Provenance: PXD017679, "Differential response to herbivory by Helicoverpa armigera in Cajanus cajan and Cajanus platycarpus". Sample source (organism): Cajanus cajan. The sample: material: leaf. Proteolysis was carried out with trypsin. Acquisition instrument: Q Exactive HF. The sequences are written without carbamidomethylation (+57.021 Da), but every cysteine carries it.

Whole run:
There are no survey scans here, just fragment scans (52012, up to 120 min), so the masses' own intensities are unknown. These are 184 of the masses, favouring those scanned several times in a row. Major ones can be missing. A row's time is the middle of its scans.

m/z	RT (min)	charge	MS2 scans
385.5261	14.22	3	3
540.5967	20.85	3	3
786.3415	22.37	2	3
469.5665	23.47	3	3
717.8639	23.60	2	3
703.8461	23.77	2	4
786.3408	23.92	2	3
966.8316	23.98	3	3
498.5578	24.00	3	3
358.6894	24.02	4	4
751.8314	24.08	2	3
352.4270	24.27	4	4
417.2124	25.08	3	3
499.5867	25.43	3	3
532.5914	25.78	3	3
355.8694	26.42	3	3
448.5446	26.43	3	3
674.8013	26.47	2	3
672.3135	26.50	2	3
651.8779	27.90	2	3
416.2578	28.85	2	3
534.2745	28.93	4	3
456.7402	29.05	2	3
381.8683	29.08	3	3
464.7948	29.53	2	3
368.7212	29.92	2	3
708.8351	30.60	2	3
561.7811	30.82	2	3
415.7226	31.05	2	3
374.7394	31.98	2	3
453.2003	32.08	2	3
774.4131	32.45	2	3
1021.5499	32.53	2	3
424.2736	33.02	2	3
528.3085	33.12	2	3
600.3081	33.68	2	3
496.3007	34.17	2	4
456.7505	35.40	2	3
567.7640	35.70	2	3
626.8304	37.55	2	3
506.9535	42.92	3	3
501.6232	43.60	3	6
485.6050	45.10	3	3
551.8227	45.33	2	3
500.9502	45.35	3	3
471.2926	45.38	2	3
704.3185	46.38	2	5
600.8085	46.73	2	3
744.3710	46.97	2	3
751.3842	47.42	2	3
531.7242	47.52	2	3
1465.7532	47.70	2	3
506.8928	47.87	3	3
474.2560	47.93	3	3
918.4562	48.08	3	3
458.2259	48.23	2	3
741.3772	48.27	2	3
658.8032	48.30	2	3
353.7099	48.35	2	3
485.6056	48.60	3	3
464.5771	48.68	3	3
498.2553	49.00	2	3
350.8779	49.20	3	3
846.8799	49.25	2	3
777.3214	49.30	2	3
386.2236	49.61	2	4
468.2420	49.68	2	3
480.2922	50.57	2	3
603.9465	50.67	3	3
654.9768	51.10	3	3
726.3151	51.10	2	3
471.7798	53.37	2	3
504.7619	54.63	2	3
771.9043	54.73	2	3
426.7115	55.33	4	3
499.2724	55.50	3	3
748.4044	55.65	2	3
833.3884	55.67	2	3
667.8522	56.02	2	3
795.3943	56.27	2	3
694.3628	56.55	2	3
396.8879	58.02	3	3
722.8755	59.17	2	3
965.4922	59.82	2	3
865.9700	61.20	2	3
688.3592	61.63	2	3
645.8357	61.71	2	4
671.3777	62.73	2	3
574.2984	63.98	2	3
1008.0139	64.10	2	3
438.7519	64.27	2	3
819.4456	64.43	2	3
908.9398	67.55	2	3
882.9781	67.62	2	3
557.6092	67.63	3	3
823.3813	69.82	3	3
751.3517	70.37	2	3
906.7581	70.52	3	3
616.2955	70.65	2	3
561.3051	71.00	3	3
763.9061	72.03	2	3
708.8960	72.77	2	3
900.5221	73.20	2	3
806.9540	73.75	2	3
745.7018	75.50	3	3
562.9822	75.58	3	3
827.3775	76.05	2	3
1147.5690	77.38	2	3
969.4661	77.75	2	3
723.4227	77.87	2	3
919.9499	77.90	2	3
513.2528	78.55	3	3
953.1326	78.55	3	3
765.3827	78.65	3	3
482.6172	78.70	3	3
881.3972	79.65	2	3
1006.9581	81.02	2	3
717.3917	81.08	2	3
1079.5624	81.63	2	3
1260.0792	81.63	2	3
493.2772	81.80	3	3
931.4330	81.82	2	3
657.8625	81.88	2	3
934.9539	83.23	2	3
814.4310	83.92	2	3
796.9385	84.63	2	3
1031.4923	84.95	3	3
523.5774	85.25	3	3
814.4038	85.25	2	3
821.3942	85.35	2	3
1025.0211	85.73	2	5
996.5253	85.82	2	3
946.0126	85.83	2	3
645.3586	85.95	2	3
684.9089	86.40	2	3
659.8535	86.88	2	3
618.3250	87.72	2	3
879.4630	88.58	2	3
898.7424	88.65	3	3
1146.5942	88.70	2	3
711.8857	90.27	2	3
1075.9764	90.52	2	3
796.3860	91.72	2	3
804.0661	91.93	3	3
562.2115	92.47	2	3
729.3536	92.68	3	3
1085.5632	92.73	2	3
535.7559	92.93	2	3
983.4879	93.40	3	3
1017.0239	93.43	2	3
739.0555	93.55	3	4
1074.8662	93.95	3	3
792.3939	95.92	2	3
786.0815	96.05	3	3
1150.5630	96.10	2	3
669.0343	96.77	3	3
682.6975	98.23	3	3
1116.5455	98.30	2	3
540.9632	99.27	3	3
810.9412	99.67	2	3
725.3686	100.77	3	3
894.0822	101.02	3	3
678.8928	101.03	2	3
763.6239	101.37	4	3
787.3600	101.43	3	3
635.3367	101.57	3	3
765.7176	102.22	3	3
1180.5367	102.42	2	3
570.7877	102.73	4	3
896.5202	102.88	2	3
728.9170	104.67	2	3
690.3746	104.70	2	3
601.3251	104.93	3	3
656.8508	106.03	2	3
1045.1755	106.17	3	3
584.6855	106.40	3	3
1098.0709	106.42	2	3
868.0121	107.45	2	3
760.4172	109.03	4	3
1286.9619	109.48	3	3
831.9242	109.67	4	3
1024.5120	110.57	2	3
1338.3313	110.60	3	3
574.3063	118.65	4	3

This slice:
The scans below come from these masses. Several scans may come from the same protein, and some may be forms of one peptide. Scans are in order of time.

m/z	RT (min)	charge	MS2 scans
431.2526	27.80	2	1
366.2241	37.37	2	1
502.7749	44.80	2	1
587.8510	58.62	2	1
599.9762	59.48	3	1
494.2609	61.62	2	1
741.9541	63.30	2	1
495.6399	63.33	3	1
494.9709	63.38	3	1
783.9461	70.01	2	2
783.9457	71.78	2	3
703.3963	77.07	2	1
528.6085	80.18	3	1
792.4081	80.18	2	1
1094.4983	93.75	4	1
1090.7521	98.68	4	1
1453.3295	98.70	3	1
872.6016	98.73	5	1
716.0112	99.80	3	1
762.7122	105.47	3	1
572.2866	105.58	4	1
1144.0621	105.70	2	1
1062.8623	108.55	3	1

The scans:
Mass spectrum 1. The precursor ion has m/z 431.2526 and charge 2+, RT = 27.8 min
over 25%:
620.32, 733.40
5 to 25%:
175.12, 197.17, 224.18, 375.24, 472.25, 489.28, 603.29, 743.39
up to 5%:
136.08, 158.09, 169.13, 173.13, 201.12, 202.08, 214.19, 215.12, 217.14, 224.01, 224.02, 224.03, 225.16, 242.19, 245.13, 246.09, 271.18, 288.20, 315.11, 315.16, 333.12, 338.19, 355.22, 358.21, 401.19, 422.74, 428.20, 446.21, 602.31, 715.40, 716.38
Peak labels:
- 175.12: y1
- 288.20: y2
- 375.24: y3
- 489.28: y4
- 620.32: y5
- 733.40: y6
- 242.19: b2
- 158.09: y1-NH3
- 271.18: y2-NH3
- 358.21: y3-NH3
- 472.25: y4-NH3
- 602.31: y5-H2O
- 603.29: y5-NH3
- 715.40: y6-H2O
- 716.38: y6-NH3
- 224.18: b2-H2O
- 225.16: b2-NH3
- 355.22: b3-H2O
- 214.19: a2
- 422.74: p-NH3^2+
- 173.13: int(SI-CO)
- 201.12: int(SI)
- 202.08: int(NS)
- 217.14: int(LM-CO)
- 245.13: int(LM)
- 246.09: int(MN)
- 315.11: int(MNS-H2O)
- 315.16: int(NSI)
- 333.12: int(MNS)
- 446.21: int(LMNS)
What it could be:
* KLMNSIR (high, 99%)
Protein: Malic enzyme (KK1_016168, A0A151T3P8)

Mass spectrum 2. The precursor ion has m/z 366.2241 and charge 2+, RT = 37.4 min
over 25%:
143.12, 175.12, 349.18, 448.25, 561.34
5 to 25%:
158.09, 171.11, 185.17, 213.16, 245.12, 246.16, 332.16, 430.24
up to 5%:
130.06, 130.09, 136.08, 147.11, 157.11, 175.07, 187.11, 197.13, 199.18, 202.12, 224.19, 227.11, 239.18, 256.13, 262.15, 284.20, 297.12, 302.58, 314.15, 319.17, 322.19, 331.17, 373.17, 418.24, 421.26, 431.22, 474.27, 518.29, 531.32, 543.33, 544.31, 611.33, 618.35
Peak labels:
- 175.12: y1
- 262.15: y2
- 349.18: y3
- 448.25: y4
- 561.34: y5
- 171.11: b2
- 284.20: b3
- 157.11: y1-H2O
- 158.09: y1-NH3
- 245.12: y2-NH3
- 331.17: y3-H2O
- 332.16: y3-NH3
- 430.24: y4-H2O
- 431.22: y4-NH3
- 543.33: y5-H2O
- 544.31: y5-NH3
- 143.12: a2
- 175.07: int(SS)
- 185.17: int(IV-CO)
- 187.11: int(VS)
- 213.16: int(IV)
What it could be:
* GLIVSSR (high, 99%)
Protein: Malic enzyme (KK1_016168, A0A151T3P8)

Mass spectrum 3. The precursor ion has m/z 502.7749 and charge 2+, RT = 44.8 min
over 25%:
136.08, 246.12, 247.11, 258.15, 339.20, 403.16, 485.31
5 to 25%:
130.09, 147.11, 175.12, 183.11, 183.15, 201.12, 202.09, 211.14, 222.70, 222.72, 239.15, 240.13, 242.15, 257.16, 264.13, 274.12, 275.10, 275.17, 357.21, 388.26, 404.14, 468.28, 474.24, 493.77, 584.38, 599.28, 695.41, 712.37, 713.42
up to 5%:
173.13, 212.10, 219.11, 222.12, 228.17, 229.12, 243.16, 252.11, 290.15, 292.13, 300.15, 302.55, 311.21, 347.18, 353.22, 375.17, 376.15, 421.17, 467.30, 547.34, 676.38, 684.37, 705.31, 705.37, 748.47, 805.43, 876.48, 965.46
Peak labels:
- 147.11: y1
- 275.17: y2
- 388.26: y3
- 485.31: y4
- 243.16: y4^2+
- 584.38: y5
- 713.42: y6
- 357.21: y6^2+
- 876.48: y7
- 292.13: b2
- 421.17: b3
- 130.09: y1-NH3
- 257.16: y2-H2O
- 258.15: y2-NH3
- 467.30: y4-H2O
- 468.28: y4-NH3
- 695.41: y6-H2O
- 274.12: b2-H2O
- 275.10: b2-NH3
- 403.16: b3-H2O
- 404.14: b3-NH3
- 599.28: b5-H2O
- 712.37: b6-H2O
- 264.13: a2
- 493.77: p-H2O^2+
- 183.15: int(PL-CO)
- 201.12: int(EV-CO)
- 211.14: int(PL)
- 229.12: int(EV)
- 242.15: int(LQ)
- 339.20: int(PLQ)
- 136.08: imm Y
What it could be:
* QYEVPLQK (high, 99%)
Protein: Malic enzyme (KK1_016168, A0A151T3P8)

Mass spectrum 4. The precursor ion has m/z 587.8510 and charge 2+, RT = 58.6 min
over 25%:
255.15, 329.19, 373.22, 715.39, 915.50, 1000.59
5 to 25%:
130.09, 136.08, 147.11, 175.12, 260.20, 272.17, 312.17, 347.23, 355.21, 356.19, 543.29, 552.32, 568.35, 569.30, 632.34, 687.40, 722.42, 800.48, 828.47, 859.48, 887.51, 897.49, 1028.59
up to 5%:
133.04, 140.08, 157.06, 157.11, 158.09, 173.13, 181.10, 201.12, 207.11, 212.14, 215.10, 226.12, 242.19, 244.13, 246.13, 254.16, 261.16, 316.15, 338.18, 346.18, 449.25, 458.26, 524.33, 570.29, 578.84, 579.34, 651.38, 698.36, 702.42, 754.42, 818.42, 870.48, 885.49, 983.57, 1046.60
Peak labels:
- 147.11: y1
- 260.20: y2
- 347.23: y3
- 254.16: b2
- 552.32: b5
- 715.39: b6
- 828.47: b7
- 915.50: b8
- 458.26: b8^2+
- 1028.59: b9
- 130.09: y1-NH3
- 242.19: y2-H2O
- 698.36: b6-NH3
- 897.49: b8-H2O
- 449.25: b8-H2O^2+
- 524.33: a5
- 687.40: a6
- 800.48: a7
- 887.51: a8
- 1000.59: a9
- 578.84: p-H2O^2+
- 579.34: p-NH3^2+
- 136.08: imm Y
What it could be:
* RPQGLYISLK (high, 99%)
Protein: Malic enzyme (KK1_016168, A0A151T3P8)

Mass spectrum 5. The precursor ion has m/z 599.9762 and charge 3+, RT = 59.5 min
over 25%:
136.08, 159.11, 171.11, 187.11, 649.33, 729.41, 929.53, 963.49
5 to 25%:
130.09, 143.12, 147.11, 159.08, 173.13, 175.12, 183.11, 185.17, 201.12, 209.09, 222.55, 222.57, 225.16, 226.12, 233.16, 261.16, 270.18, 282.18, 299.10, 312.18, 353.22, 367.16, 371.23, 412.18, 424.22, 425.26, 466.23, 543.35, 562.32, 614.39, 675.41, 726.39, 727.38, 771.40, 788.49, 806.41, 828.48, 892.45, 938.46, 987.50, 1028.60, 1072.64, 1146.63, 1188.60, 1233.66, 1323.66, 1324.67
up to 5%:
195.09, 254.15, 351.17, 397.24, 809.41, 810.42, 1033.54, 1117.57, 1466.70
Peak labels:
- 147.11: y1
- 261.16: y2
- 424.22: y3
- 649.33: y5
- 1033.54: y8
- 1146.63: y9
- 1233.66: y10
- 727.38: y12^2+
- 806.41: y14^2+
- 187.11: b2
- 130.09: y1-NH3
- 159.11: a2
- 136.08: imm Y
What it could be:
* SVASGYSLLRDPQYNK (high, 99%)
Protein: Malic enzyme (KK1_016168, A0A151T3P8)

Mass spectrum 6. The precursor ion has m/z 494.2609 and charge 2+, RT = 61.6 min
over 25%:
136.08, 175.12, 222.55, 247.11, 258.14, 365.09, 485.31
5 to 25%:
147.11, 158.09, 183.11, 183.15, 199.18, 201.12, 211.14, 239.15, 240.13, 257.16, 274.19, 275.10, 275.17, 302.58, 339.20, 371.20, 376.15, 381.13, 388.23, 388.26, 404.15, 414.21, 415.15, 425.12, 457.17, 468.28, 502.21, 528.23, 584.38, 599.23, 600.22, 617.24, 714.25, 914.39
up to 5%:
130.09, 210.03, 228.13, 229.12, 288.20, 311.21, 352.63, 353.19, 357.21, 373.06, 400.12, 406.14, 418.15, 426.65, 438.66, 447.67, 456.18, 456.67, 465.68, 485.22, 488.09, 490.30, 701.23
Against scan 3, the neutral mass is about 17.03 Da lighter. Shared peaks include scan 3's y1, y2, y3, y4, y5 and y6^2+. Shifted by that mass: scan 3's b2 to 275.10, b3 to 404.15.
Peak labels:
- 147.11: y1
- 275.17: y2
- 388.26: y3
- 485.31: y4
- 584.38: y5
- 357.21: y6^2+
- 275.10: b2
- 404.15: b3
- 130.09: y1-NH3
- 257.16: y2-H2O
- 258.14: y2-NH3
- 468.28: y4-NH3
- 247.11: a2
- 376.15: a3
- 339.20: int(PLQ)
- 136.08: imm Y
What it could be:
* [Gln->pyro-Glu]-QYEVPLQK (high, 99%)
Protein: Malic enzyme (KK1_016168, A0A151T3P8)

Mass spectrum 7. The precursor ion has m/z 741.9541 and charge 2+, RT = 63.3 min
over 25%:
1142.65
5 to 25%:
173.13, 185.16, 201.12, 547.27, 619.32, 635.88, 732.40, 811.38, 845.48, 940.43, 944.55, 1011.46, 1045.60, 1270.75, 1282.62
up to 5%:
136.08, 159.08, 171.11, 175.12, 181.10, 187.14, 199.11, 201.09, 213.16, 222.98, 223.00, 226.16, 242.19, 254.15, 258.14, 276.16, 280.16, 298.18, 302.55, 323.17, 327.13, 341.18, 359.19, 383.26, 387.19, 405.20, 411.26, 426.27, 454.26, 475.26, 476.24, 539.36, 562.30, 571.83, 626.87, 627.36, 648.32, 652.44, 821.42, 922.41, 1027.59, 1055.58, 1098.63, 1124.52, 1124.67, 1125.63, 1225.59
Peak labels:
- 175.12: y1
- 475.26: y5
- 562.30: y6
- 619.32: y7
- 732.40: y8
- 845.48: y9
- 944.55: y10
- 1045.60: y11
- 1142.65: y12
- 571.83: y12^2+
- 1270.75: y13
- 635.88: y13^2+
- 213.16: b2
- 539.36: b5
- 1027.59: y11-H2O
- 1125.63: y12-NH3
- 626.87: y13-H2O^2+
- 627.36: y13-NH3^2+
- 185.16: a2
- 171.11: int(IG)
- 181.10: int(PT-H2O)
- 199.11: int(PT)
- 226.16: int(KP)
- 242.19: int(IK)
- 280.16: int(PTV-H2O)
- 298.18: int(PTV)
- 383.26: int(VLIG)
- 411.26: int(PTVL)
- 426.27: int(KPTV)
What it could be:
* VIKPTVLIGSSGVGR (high, 99%)
Protein: Malic enzyme (KK1_016168, A0A151T3P8)
Likely interfering peptide: SIGTLAEYTAAEEK (2+, m/z 741.87): b2 201.12, b3 258.14, y2 276.16, b4 359.19, y3 405.20, y4 476.24, y5 547.27, y6 648.32, y7 811.38, y8 940.43, y9 1011.46, y11 1225.59, y12 1282.62

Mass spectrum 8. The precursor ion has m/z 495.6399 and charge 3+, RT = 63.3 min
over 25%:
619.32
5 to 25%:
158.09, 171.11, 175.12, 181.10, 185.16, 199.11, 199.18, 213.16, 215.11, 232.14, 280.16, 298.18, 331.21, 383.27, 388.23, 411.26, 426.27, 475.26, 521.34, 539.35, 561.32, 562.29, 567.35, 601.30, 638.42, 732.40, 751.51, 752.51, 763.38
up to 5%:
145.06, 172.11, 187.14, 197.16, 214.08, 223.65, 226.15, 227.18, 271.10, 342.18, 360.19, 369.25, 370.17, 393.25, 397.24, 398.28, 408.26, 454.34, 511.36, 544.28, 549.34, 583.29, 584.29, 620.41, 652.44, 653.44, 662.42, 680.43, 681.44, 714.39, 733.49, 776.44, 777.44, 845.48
Peak labels:
- 175.12: y1
- 232.14: y2
- 331.21: y3
- 388.23: y4
- 475.26: y5
- 562.29: y6
- 619.32: y7
- 732.40: y8
- 845.48: y9
- 213.16: b2
- 539.35: b5
- 638.42: b6
- 751.51: b7
- 158.09: y1-NH3
- 215.11: y2-NH3
- 544.28: y6-H2O
- 601.30: y7-H2O
- 714.39: y8-H2O
- 521.34: b5-H2O
- 620.41: b6-H2O
- 733.49: b7-H2O
- 185.16: a2
- 145.06: int(GS)
- 171.11: int(IG)
- 181.10: int(PT-H2O)
- 199.11: int(PT)
- 199.18: int(LI-CO)
- 226.15: int(KP)
- 227.18: int(LI)
- 280.16: int(PTV-H2O)
- 298.18: int(PTV)
- 383.27: int(VLIG)
- 411.26: int(PTVL)
- 426.27: int(KPTV)
- 752.51: b7 isotope
What it could be:
* VIKPTVLIGSSGVGR selected as M+2 (high, 99%)
Protein: Malic enzyme (KK1_016168, A0A151T3P8)

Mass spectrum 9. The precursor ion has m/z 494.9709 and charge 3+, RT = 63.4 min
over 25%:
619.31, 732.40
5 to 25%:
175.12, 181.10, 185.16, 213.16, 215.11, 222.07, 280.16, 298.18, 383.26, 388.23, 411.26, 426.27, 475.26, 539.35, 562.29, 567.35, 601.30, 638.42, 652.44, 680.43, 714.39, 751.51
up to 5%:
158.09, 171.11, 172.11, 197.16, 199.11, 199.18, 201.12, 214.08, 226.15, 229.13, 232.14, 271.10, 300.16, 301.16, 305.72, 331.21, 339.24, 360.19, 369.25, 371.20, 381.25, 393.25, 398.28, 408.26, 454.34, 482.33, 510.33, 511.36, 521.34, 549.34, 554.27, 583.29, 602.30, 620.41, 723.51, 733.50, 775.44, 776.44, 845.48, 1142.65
The same neutral mass as scan 7, in a different charge state and at about the same time. Shared peaks include scan 7's b5, y1, y5, y6, y7, y8, y9 and y12.
Peak labels:
- 175.12: y1
- 232.14: y2
- 331.21: y3
- 388.23: y4
- 475.26: y5
- 562.29: y6
- 619.31: y7
- 732.40: y8
- 845.48: y9
- 1142.65: y12
- 213.16: b2
- 539.35: b5
- 638.42: b6
- 751.51: b7
- 158.09: y1-NH3
- 215.11: y2-NH3
- 371.20: y4-NH3
- 229.13: y5-H2O^2+
- 601.30: y7-H2O
- 301.16: y7-H2O^2+
- 714.39: y8-H2O
- 521.34: b5-H2O
- 620.41: b6-H2O
- 733.50: b7-H2O
- 185.16: a2
- 511.36: a5
- 723.51: a7
- 171.11: int(IG)
- 181.10: int(PT-H2O)
- 199.11: int(PT)
- 201.12: int(TV)
- 226.15: int(KP)
- 280.16: int(PTV-H2O)
- 298.18: int(PTV)
- 339.24: int(IKP)
- 383.26: int(VLIG)
- 411.26: int(PTVL)
- 426.27: int(KPTV)
What it could be:
* VIKPTVLIGSSGVGR (high, 99%)
Protein: Malic enzyme (KK1_016168, A0A151T3P8)

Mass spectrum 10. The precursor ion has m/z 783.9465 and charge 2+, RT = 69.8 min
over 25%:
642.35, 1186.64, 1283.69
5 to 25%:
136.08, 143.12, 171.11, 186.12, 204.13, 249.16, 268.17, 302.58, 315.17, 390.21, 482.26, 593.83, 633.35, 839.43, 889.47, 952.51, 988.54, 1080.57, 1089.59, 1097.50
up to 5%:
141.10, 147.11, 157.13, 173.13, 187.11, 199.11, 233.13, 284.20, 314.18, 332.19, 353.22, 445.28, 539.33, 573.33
Peak labels:
- 147.11: y1
- 204.13: y2
- 332.19: y3
- 445.28: y4
- 573.33: y5
- 889.47: y8
- 988.54: y9
- 1089.59: y10
- 1186.64: y11
- 593.83: y11^2+
- 1283.69: y12
- 642.35: y12^2+
- 171.11: b2
- 284.20: b3
- 186.12: y2-H2O
- 187.11: y2-NH3
- 314.18: y3-H2O
- 315.17: y3-NH3
- 633.35: y12-H2O^2+
- 143.12: a2
- 199.11: int(PT)
- 482.26: int(PPTVS)
What it could be:
* GLLPPTVSTQQLQGK (high, 99%)
Protein: Malic enzyme (KK1_016168, A0A151T3P8)

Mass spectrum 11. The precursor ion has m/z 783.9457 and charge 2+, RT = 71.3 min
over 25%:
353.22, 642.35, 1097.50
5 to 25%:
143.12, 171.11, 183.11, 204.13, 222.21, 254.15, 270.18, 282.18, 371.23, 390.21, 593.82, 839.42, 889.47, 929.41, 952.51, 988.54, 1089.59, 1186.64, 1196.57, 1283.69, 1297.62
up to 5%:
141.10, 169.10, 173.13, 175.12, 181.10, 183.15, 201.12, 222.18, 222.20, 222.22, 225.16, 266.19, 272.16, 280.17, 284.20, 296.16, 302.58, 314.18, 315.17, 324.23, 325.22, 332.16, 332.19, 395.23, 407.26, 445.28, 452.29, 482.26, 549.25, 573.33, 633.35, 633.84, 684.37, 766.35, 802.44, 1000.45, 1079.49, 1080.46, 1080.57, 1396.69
Same precursor as scan 10, but 2 min later. The peaks in common include that scan's y5, y8, y9, y10, y11, y11^2+, y12 and y12^2+.
Peak labels:
- 204.13: y2
- 332.19: y3
- 445.28: y4
- 573.33: y5
- 802.44: y7
- 889.47: y8
- 988.54: y9
- 1089.59: y10
- 1186.64: y11
- 593.82: y11^2+
- 1283.69: y12
- 642.35: y12^2+
- 171.11: b2
- 284.20: b3
- 314.18: y3-H2O
- 315.17: y3-NH3
- 684.37: y6-NH3
- 633.35: y12-H2O^2+
- 633.84: y12-NH3^2+
- 266.19: b3-H2O
- 143.12: a2
- 296.16: int(PPT)
- 324.23: int(LLP)
- 395.23: int(PPTV)
- 482.26: int(PPTVS)
What it could be:
* GLLPPTVSTQQLQGK (high, 99%)
Protein: Malic enzyme (KK1_016168, A0A151T3P8)

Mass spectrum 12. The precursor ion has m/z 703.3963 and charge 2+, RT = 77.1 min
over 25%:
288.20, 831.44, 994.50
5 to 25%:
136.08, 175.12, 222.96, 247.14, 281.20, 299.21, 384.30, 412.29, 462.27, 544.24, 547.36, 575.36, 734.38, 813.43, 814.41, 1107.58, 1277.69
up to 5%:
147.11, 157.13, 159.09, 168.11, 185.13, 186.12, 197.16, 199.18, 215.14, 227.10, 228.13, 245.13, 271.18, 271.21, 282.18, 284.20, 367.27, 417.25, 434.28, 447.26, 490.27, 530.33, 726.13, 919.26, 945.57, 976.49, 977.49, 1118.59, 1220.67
Peak labels:
- 175.12: y1
- 288.20: y2
- 490.27: y4
- 734.38: y6
- 831.44: y7
- 994.50: y8
- 1107.58: y9
- 1220.67: y10
- 1277.69: y11
- 186.12: b2
- 299.21: b3
- 412.29: b4
- 575.36: b5
- 1118.59: b10
- 271.18: y2-NH3
- 813.43: y7-H2O
- 814.41: y7-NH3
- 976.49: y8-H2O
- 168.11: b2-H2O
- 281.20: b3-H2O
- 282.18: b3-NH3
- 271.21: a3
- 384.30: a4
- 547.36: a5
- 284.20: int(GLI)
- 447.26: int(GLIY)
- 544.24: int(PPFSD)
- 136.08: imm Y
- 977.49: y8-H2O isotope
What it could be:
* KGLIYPPFSDIR (high, 99%)
Protein: Malic enzyme (KK1_016168, A0A151T3P8) (or a close relative)

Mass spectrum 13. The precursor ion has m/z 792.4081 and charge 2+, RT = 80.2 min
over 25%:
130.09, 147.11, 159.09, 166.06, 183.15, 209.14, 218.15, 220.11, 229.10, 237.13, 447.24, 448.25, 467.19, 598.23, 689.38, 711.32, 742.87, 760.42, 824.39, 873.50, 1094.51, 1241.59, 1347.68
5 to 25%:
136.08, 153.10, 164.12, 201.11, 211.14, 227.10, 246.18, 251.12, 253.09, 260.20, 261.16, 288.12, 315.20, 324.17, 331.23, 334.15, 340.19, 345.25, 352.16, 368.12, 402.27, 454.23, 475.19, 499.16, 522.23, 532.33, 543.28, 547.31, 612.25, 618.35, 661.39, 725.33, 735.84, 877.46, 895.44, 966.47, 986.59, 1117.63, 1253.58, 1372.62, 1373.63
Peak labels:
- 147.11: y1
- 218.15: y2
- 331.23: y3
- 402.27: y4
- 618.35: y6
- 689.38: y7
- 760.42: y8
- 873.50: y9
- 986.59: y10
- 1117.63: y11
- 1347.68: y13
- 742.87: y14^2+
- 237.13: b2
- 352.16: b3
- 467.19: b4
- 598.23: b5
- 711.32: b6
- 824.39: b7
- 895.44: b8
- 966.47: b9
- 1253.58: b12
- 130.09: y1-NH3
- 334.15: b3-H2O
- 209.14: a2
- 253.09: int(HD)
- 288.12: int(ASE)
- 368.12: int(HDD)
- 475.19: int(DDML)
- 499.16: int(HDDM)
What it could be:
* VHDDMLLAASEALAK (high, 99%)
Protein: Malic enzyme (KK1_016168, A0A151T3P8)
Likely interfering peptide: LPMFGCTDSSQVLK (2+, m/z 791.88): b2 211.14, y2 260.20, y6 661.39, y8 877.46, y10 1094.51, y11 1241.59, y12 1372.62

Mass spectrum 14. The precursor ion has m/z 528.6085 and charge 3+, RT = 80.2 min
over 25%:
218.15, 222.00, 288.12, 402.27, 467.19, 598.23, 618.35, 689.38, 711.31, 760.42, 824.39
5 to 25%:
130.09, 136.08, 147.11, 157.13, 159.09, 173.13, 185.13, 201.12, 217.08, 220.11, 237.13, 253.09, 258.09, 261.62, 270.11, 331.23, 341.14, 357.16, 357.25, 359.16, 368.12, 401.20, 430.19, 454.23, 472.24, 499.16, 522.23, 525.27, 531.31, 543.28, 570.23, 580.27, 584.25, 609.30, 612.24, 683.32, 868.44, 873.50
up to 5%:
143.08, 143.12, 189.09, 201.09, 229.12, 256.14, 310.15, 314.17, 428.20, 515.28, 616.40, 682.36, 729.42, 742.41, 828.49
The same neutral mass as scan 13, at another charge and at about the same time. The peaks in common include that scan's y1, y2, y3, y4, y6, y7, y8 and y9.
Peak labels:
- 147.11: y1
- 218.15: y2
- 331.23: y3
- 402.27: y4
- 531.31: y5
- 618.35: y6
- 689.38: y7
- 760.42: y8
- 873.50: y9
- 237.13: b2
- 467.19: b4
- 598.23: b5
- 711.31: b6
- 824.39: b7
- 130.09: y1-NH3
- 201.12: y2-NH3
- 742.41: y8-H2O
- 570.23: a5
- 683.32: a6
- 143.08: int(AA)
- 157.13: int(LA-CO)
- 185.13: int(LA)
- 189.09: int(SE-CO)
- 201.09: int(EA)
- 217.08: int(SE)
- 253.09: int(HD)
- 270.11: int(ASE-H2O)
- 288.12: int(ASE)
- 314.17: int(EAL)
- 359.16: int(AASE)
- 368.12: int(HDD)
- 401.20: int(SEAL)
- 499.16: int(HDDM)
What it could be:
* VHDDMLLAASEALAK (high, 99%)
Protein: Malic enzyme (KK1_016168, A0A151T3P8)

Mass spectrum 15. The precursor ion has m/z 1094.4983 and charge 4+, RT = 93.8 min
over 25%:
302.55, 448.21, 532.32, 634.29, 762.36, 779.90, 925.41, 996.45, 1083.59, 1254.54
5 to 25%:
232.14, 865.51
Peak labels:
- 232.14: y2
- 448.21: y4
- 634.29: y5
- 762.36: y6
- 925.41: y7
- 996.45: y8
- 1254.54: y10
What it could be:
* EVIEAM[Oxidation]ASNNDKPLIMALSNPTSQSECTAEEAYQWSEGR selected as M+2 (very low, 30%)
* EVIEAMASNNDKPLIM[Oxidation]ALSNPTSQSECTAEEAYQWSEGR selected as M+2 (very low, 25%)
Positional isomers that this scan does not fully resolve.
Protein: Malic enzyme (KK1_016168, A0A151T3P8), if the peptide is right

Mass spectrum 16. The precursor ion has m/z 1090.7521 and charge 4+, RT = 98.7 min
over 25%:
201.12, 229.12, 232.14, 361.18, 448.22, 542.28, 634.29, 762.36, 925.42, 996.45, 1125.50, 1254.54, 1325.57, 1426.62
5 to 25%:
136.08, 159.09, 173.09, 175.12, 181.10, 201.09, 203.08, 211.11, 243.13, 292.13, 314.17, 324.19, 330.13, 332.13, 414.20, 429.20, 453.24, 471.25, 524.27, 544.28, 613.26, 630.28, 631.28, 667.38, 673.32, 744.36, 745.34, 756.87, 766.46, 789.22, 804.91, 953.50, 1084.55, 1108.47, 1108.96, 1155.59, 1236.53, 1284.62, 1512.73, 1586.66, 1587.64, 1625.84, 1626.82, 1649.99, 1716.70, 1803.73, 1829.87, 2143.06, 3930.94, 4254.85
Peak labels:
- 175.12: y1
- 232.14: y2
- 361.18: y3
- 181.10: y3^2+
- 448.22: y4
- 634.29: y5
- 762.36: y6
- 925.42: y7
- 996.45: y8
- 1125.50: y9
- 1254.54: y10
- 1325.57: y11
- 1426.62: y12
- 1586.66: y13
- 1108.47: y19^2+
- 229.12: b2
- 471.25: b4
- 542.28: b5
- 673.32: b6
- 744.36: b7
- 1512.73: b14
- 756.87: b14^2+
- 1236.53: y10-H2O
- 211.11: b2-H2O
- 324.19: b3-H2O
- 453.24: b4-H2O
- 524.27: b5-H2O
- 804.91: b15-NH3^2+
- 201.12: a2
- 173.09: int(TA)
- 201.09: int(EA)
- 203.08: int(AM)
- 243.13: int(IE)
- 292.13: int(YQ)
- 314.17: int(IEA)
- 330.13: int(AEE)
- 332.13: int(EAM)
- 414.20: int(PTSQ)
- 136.08: imm Y
- 159.09: imm W
- 1108.96: y19^2+ isotope
What it could be:
* EVIEAMASNNDKPLIMALSNPTSQSECTAEEAYQWSEGR selected as M+3 (fairly high, 95%)
Protein: Malic enzyme (KK1_016168, A0A151T3P8)

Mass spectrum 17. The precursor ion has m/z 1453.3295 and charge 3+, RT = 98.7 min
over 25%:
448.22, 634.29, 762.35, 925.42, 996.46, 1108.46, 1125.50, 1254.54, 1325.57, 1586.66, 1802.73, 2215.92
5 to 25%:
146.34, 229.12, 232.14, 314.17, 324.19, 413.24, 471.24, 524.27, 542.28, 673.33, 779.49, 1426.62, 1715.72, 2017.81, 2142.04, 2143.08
Peak labels:
- 232.14: y2
- 448.22: y4
- 634.29: y5
- 762.35: y6
- 925.42: y7
- 996.46: y8
- 1125.50: y9
- 1254.54: y10
- 1325.57: y11
- 1426.62: y12
- 1586.66: y13
- 1802.73: y15
- 2017.81: y17
- 2215.92: y19
- 1108.46: y19^2+
- 229.12: b2
- 471.24: b4
- 542.28: b5
- 673.33: b6
- 2142.04: b20
- 324.19: b3-H2O
- 524.27: b5-H2O
- 314.17: int(IEA)
- 413.24: int(VIEA)
What it could be:
* EVIEAMASNNDKPLIMALSNPTSQSECTAEEAYQWSEGR selected as M+1 (high, 98%)
Protein: Malic enzyme (KK1_016168, A0A151T3P8)

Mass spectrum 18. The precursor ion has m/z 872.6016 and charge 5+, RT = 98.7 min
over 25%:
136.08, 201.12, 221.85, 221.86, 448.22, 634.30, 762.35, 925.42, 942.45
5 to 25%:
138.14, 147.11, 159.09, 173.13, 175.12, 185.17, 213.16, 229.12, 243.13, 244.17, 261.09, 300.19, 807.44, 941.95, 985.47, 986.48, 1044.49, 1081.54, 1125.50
Peak labels:
- 175.12: y1
- 448.22: y4
- 634.30: y5
- 762.35: y6
- 925.42: y7
- 1125.50: y9
- 229.12: b2
- 201.12: a2
- 185.17: int(VI-CO)
- 213.16: int(VI)
- 243.13: int(IE)
- 136.08: imm Y
- 159.09: imm W
What it could be:
* EVIEAMASNNDKPLIMALSNPTSQSECTAEEAYQWSEGR selected as M+2 (low, 60%)
Protein: Malic enzyme (KK1_016168, A0A151T3P8), if the peptide is right

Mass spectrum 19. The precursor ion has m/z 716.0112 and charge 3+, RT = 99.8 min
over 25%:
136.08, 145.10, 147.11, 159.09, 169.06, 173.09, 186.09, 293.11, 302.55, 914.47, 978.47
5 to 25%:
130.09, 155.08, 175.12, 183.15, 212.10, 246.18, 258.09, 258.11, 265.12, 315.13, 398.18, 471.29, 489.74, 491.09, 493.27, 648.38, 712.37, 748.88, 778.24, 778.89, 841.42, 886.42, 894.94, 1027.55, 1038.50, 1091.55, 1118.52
Peak labels:
- 147.11: y1
- 246.18: y2
- 712.37: y6
- 841.42: y7
- 978.47: y8
- 489.74: y8^2+
- 1091.55: y9
- 748.88: y12^2+
- 894.94: y14^2+
- 173.09: b2
- 130.09: y1-NH3
- 648.38: y6-CH4SO
- 914.47: y8-CH4SO
- 1027.55: y9-CH4SO
- 886.42: y14-NH3^2+
- 155.08: b2-H2O
- 212.10: b3-H2O
- 145.10: a2
- 186.09: int(GQ)
- 258.11: int(QE)
- 265.12: int(EY-CO)
- 293.11: int(EY)
- 315.13: int(GQE)
- 493.27: int(ELLH)
- 136.08: imm Y
What it could be:
* ATGQEYYELLHEFM[Oxidation]TAVK (high, 99%)
Protein: Malic enzyme (KK1_016168, A0A151T3P8)

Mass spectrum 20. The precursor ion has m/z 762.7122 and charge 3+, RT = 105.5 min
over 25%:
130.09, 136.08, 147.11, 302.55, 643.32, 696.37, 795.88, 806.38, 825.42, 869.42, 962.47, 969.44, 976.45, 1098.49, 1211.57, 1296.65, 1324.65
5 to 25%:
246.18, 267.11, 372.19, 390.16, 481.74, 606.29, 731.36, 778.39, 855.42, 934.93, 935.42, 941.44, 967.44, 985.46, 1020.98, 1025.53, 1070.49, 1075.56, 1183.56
Peak labels:
- 147.11: y1
- 246.18: y2
- 696.37: y6
- 825.42: y7
- 962.47: y8
- 481.74: y8^2+
- 1075.56: y9
- 643.32: b6
- 806.38: b7
- 969.44: b8
- 1098.49: b9
- 1211.57: b10
- 606.29: b10^2+
- 1324.65: b11
- 731.36: b12^2+
- 795.88: b13^2+
- 869.42: b14^2+
- 934.93: b15^2+
- 985.46: b16^2+
- 1020.98: b17^2+
- 130.09: y1-NH3
- 976.45: b16-H2O^2+
- 941.44: a8
- 1070.49: a9
- 1296.65: a11
- 267.11: int(HE)
- 136.08: imm Y
What it could be:
* RATGQEYYELLHEFMTAVK (high, 99%)
Protein: Malic enzyme (KK1_016168, A0A151T3P8)

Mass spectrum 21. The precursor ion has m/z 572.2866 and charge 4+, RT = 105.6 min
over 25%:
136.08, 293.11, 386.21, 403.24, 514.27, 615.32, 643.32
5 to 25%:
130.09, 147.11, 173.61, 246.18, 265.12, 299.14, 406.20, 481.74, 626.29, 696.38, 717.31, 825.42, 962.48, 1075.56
Same neutral mass as scan 20, at another charge and at about the same time. Recurring here: scan 20's b6, y1, y2, y6, y7, y8, y8^2+ and y9.
Peak labels:
- 147.11: y1
- 246.18: y2
- 696.38: y6
- 825.42: y7
- 962.48: y8
- 481.74: y8^2+
- 1075.56: y9
- 386.21: b4
- 514.27: b5
- 643.32: b6
- 130.09: y1-NH3
- 626.29: b6-NH3
- 615.32: a6
- 265.12: int(EY-CO)
- 293.11: int(EY)
- 406.20: int(YEL)
- 136.08: imm Y
What it could be:
* RATGQEYYELLHEFMTAVK (high, 99%)
Protein: Malic enzyme (KK1_016168, A0A151T3P8)

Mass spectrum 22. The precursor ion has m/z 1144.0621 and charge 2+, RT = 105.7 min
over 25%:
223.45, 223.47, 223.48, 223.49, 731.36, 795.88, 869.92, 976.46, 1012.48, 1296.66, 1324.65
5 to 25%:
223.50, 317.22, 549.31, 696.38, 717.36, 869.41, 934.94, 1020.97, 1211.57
Peak labels:
- 317.22: y3
- 549.31: y5
- 696.38: y6
- 1211.57: b10
- 1324.65: b11
- 731.36: b12^2+
- 795.88: b13^2+
- 869.41: b14^2+
- 934.94: b15^2+
- 1020.97: b17^2+
- 976.46: b16-H2O^2+
- 1296.66: a11
- 869.92: b14^2+ isotope
What it could be:
* RATGQEYYELLHEFMTAVK selected as M+1 (fairly high, 90%)
Protein: Malic enzyme (KK1_016168, A0A151T3P8)

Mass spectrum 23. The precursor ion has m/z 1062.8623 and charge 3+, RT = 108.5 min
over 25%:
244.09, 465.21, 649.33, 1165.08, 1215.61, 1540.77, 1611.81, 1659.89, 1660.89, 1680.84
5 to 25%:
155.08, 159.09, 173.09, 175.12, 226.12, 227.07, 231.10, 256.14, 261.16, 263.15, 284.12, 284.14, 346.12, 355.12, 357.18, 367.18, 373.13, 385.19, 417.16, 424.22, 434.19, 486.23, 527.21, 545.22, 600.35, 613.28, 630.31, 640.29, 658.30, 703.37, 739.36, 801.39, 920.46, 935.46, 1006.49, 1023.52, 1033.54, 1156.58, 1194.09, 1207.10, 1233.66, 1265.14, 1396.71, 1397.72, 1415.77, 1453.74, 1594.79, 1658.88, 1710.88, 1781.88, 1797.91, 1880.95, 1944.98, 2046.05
Against scan 5, the neutral mass is about 1388.66 Da heavier. Shared peaks include that scan's y2, y3, y5, y8 and y10.
Peak labels:
- 261.16: y2
- 424.22: y3
- 649.33: y5
- 920.46: y7
- 1033.54: y8
- 1233.66: y10
- 1396.71: y11
- 1453.74: y12
- 1540.77: y13
- 1611.81: y14
- 1710.88: y15
- 1797.91: y16
- 1944.98: y17
- 2046.05: y18
- 1023.52: y18^2+
- 1165.08: y20^2+
- 1215.61: y21^2+
- 1265.14: y22^2+
- 173.09: b2
- 417.16: b4
- 545.22: b5
- 658.30: b6
- 1594.79: y14-NH3
- 1156.58: y20-NH3^2+
- 1207.10: y21-NH3^2+
- 155.08: b2-H2O
- 284.12: b3-H2O
- 527.21: b5-H2O
- 640.29: b6-H2O
- 739.36: b7-H2O
- 630.31: a6
- 226.12: int(PQ)
- 231.10: int(TE)
- 244.09: int(DQ)
- 256.14: int(PW-CO)
- 284.14: int(PW)
- 346.12: int(TED)
- 355.12: int(EDQ-H2O)
- 357.18: int(DQL)
- 367.18: int(TPW-H2O)
- 373.13: int(EDQ)
- 385.19: int(TPW)
- 159.09: imm W
- 1397.72: y11 isotope
What it could be:
* ATEDQLVTPWTFSVASGYSLLRDPQYNK (high, 99%)
Protein: Malic enzyme (KK1_016168, A0A151T3P8)

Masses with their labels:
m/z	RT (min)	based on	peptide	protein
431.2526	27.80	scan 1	KLMNSIR	Malic enzyme (A0A151T3P8)
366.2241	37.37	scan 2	GLIVSSR	Malic enzyme (A0A151T3P8)
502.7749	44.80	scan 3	QYEVPLQK	Malic enzyme (A0A151T3P8)
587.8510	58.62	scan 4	RPQGLYISLK	Malic enzyme (A0A151T3P8)
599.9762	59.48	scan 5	SVASGYSLLRDPQYNK	Malic enzyme (A0A151T3P8)
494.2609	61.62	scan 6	[Gln->pyro-Glu]-QYEVPLQK	Malic enzyme (A0A151T3P8)
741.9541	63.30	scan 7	VIKPTVLIGSSGVGR	Malic enzyme (A0A151T3P8)
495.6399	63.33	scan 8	VIKPTVLIGSSGVGR selected as M+2	Malic enzyme (A0A151T3P8)
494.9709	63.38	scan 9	VIKPTVLIGSSGVGR	Malic enzyme (A0A151T3P8)
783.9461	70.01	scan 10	GLLPPTVSTQQLQGK	Malic enzyme (A0A151T3P8)
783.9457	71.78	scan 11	GLLPPTVSTQQLQGK	Malic enzyme (A0A151T3P8)
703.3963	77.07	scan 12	KGLIYPPFSDIR	Malic enzyme (A0A151T3P8) (or a close relative)
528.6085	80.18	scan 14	VHDDMLLAASEALAK	Malic enzyme (A0A151T3P8)
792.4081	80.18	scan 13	VHDDMLLAASEALAK	Malic enzyme (A0A151T3P8)
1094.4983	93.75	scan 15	EVIEAM[Oxidation]ASNNDKPLIMALSNPTSQSECTAEEAYQWSEGR selected as M+2 (only a guess)	Malic enzyme (A0A151T3P8), if the peptide is right
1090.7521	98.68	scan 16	EVIEAMASNNDKPLIMALSNPTSQSECTAEEAYQWSEGR selected as M+3	Malic enzyme (A0A151T3P8)
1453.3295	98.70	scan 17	EVIEAMASNNDKPLIMALSNPTSQSECTAEEAYQWSEGR selected as M+1	Malic enzyme (A0A151T3P8)
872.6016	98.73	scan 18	EVIEAMASNNDKPLIMALSNPTSQSECTAEEAYQWSEGR selected as M+2 (uncertain)	Malic enzyme (A0A151T3P8), if the peptide is right
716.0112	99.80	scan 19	ATGQEYYELLHEFM[Oxidation]TAVK	Malic enzyme (A0A151T3P8)
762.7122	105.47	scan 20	RATGQEYYELLHEFMTAVK	Malic enzyme (A0A151T3P8)
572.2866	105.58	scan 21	RATGQEYYELLHEFMTAVK	Malic enzyme (A0A151T3P8)
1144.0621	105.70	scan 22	RATGQEYYELLHEFMTAVK selected as M+1	Malic enzyme (A0A151T3P8)
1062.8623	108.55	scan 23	ATEDQLVTPWTFSVASGYSLLRDPQYNK	Malic enzyme (A0A151T3P8)

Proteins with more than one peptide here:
- Scans 1, 2, 3, 4, 5, 6, 7, 8, 9, 10, 11, 12, 13, 14, 16, 17, 19, 20, 21, 22 and 23: 13 peptides of Malic enzyme (KK1_016168, A0A151T3P8). These scans cover residues 36-63, 79-108, 176-185, 272-290, 396-402, 429-443, 448-486, 531-545 and 554-565 of its 611 residues. 1 of the peptides could also come from a close relative. Scans 15 and 18 may belong here too.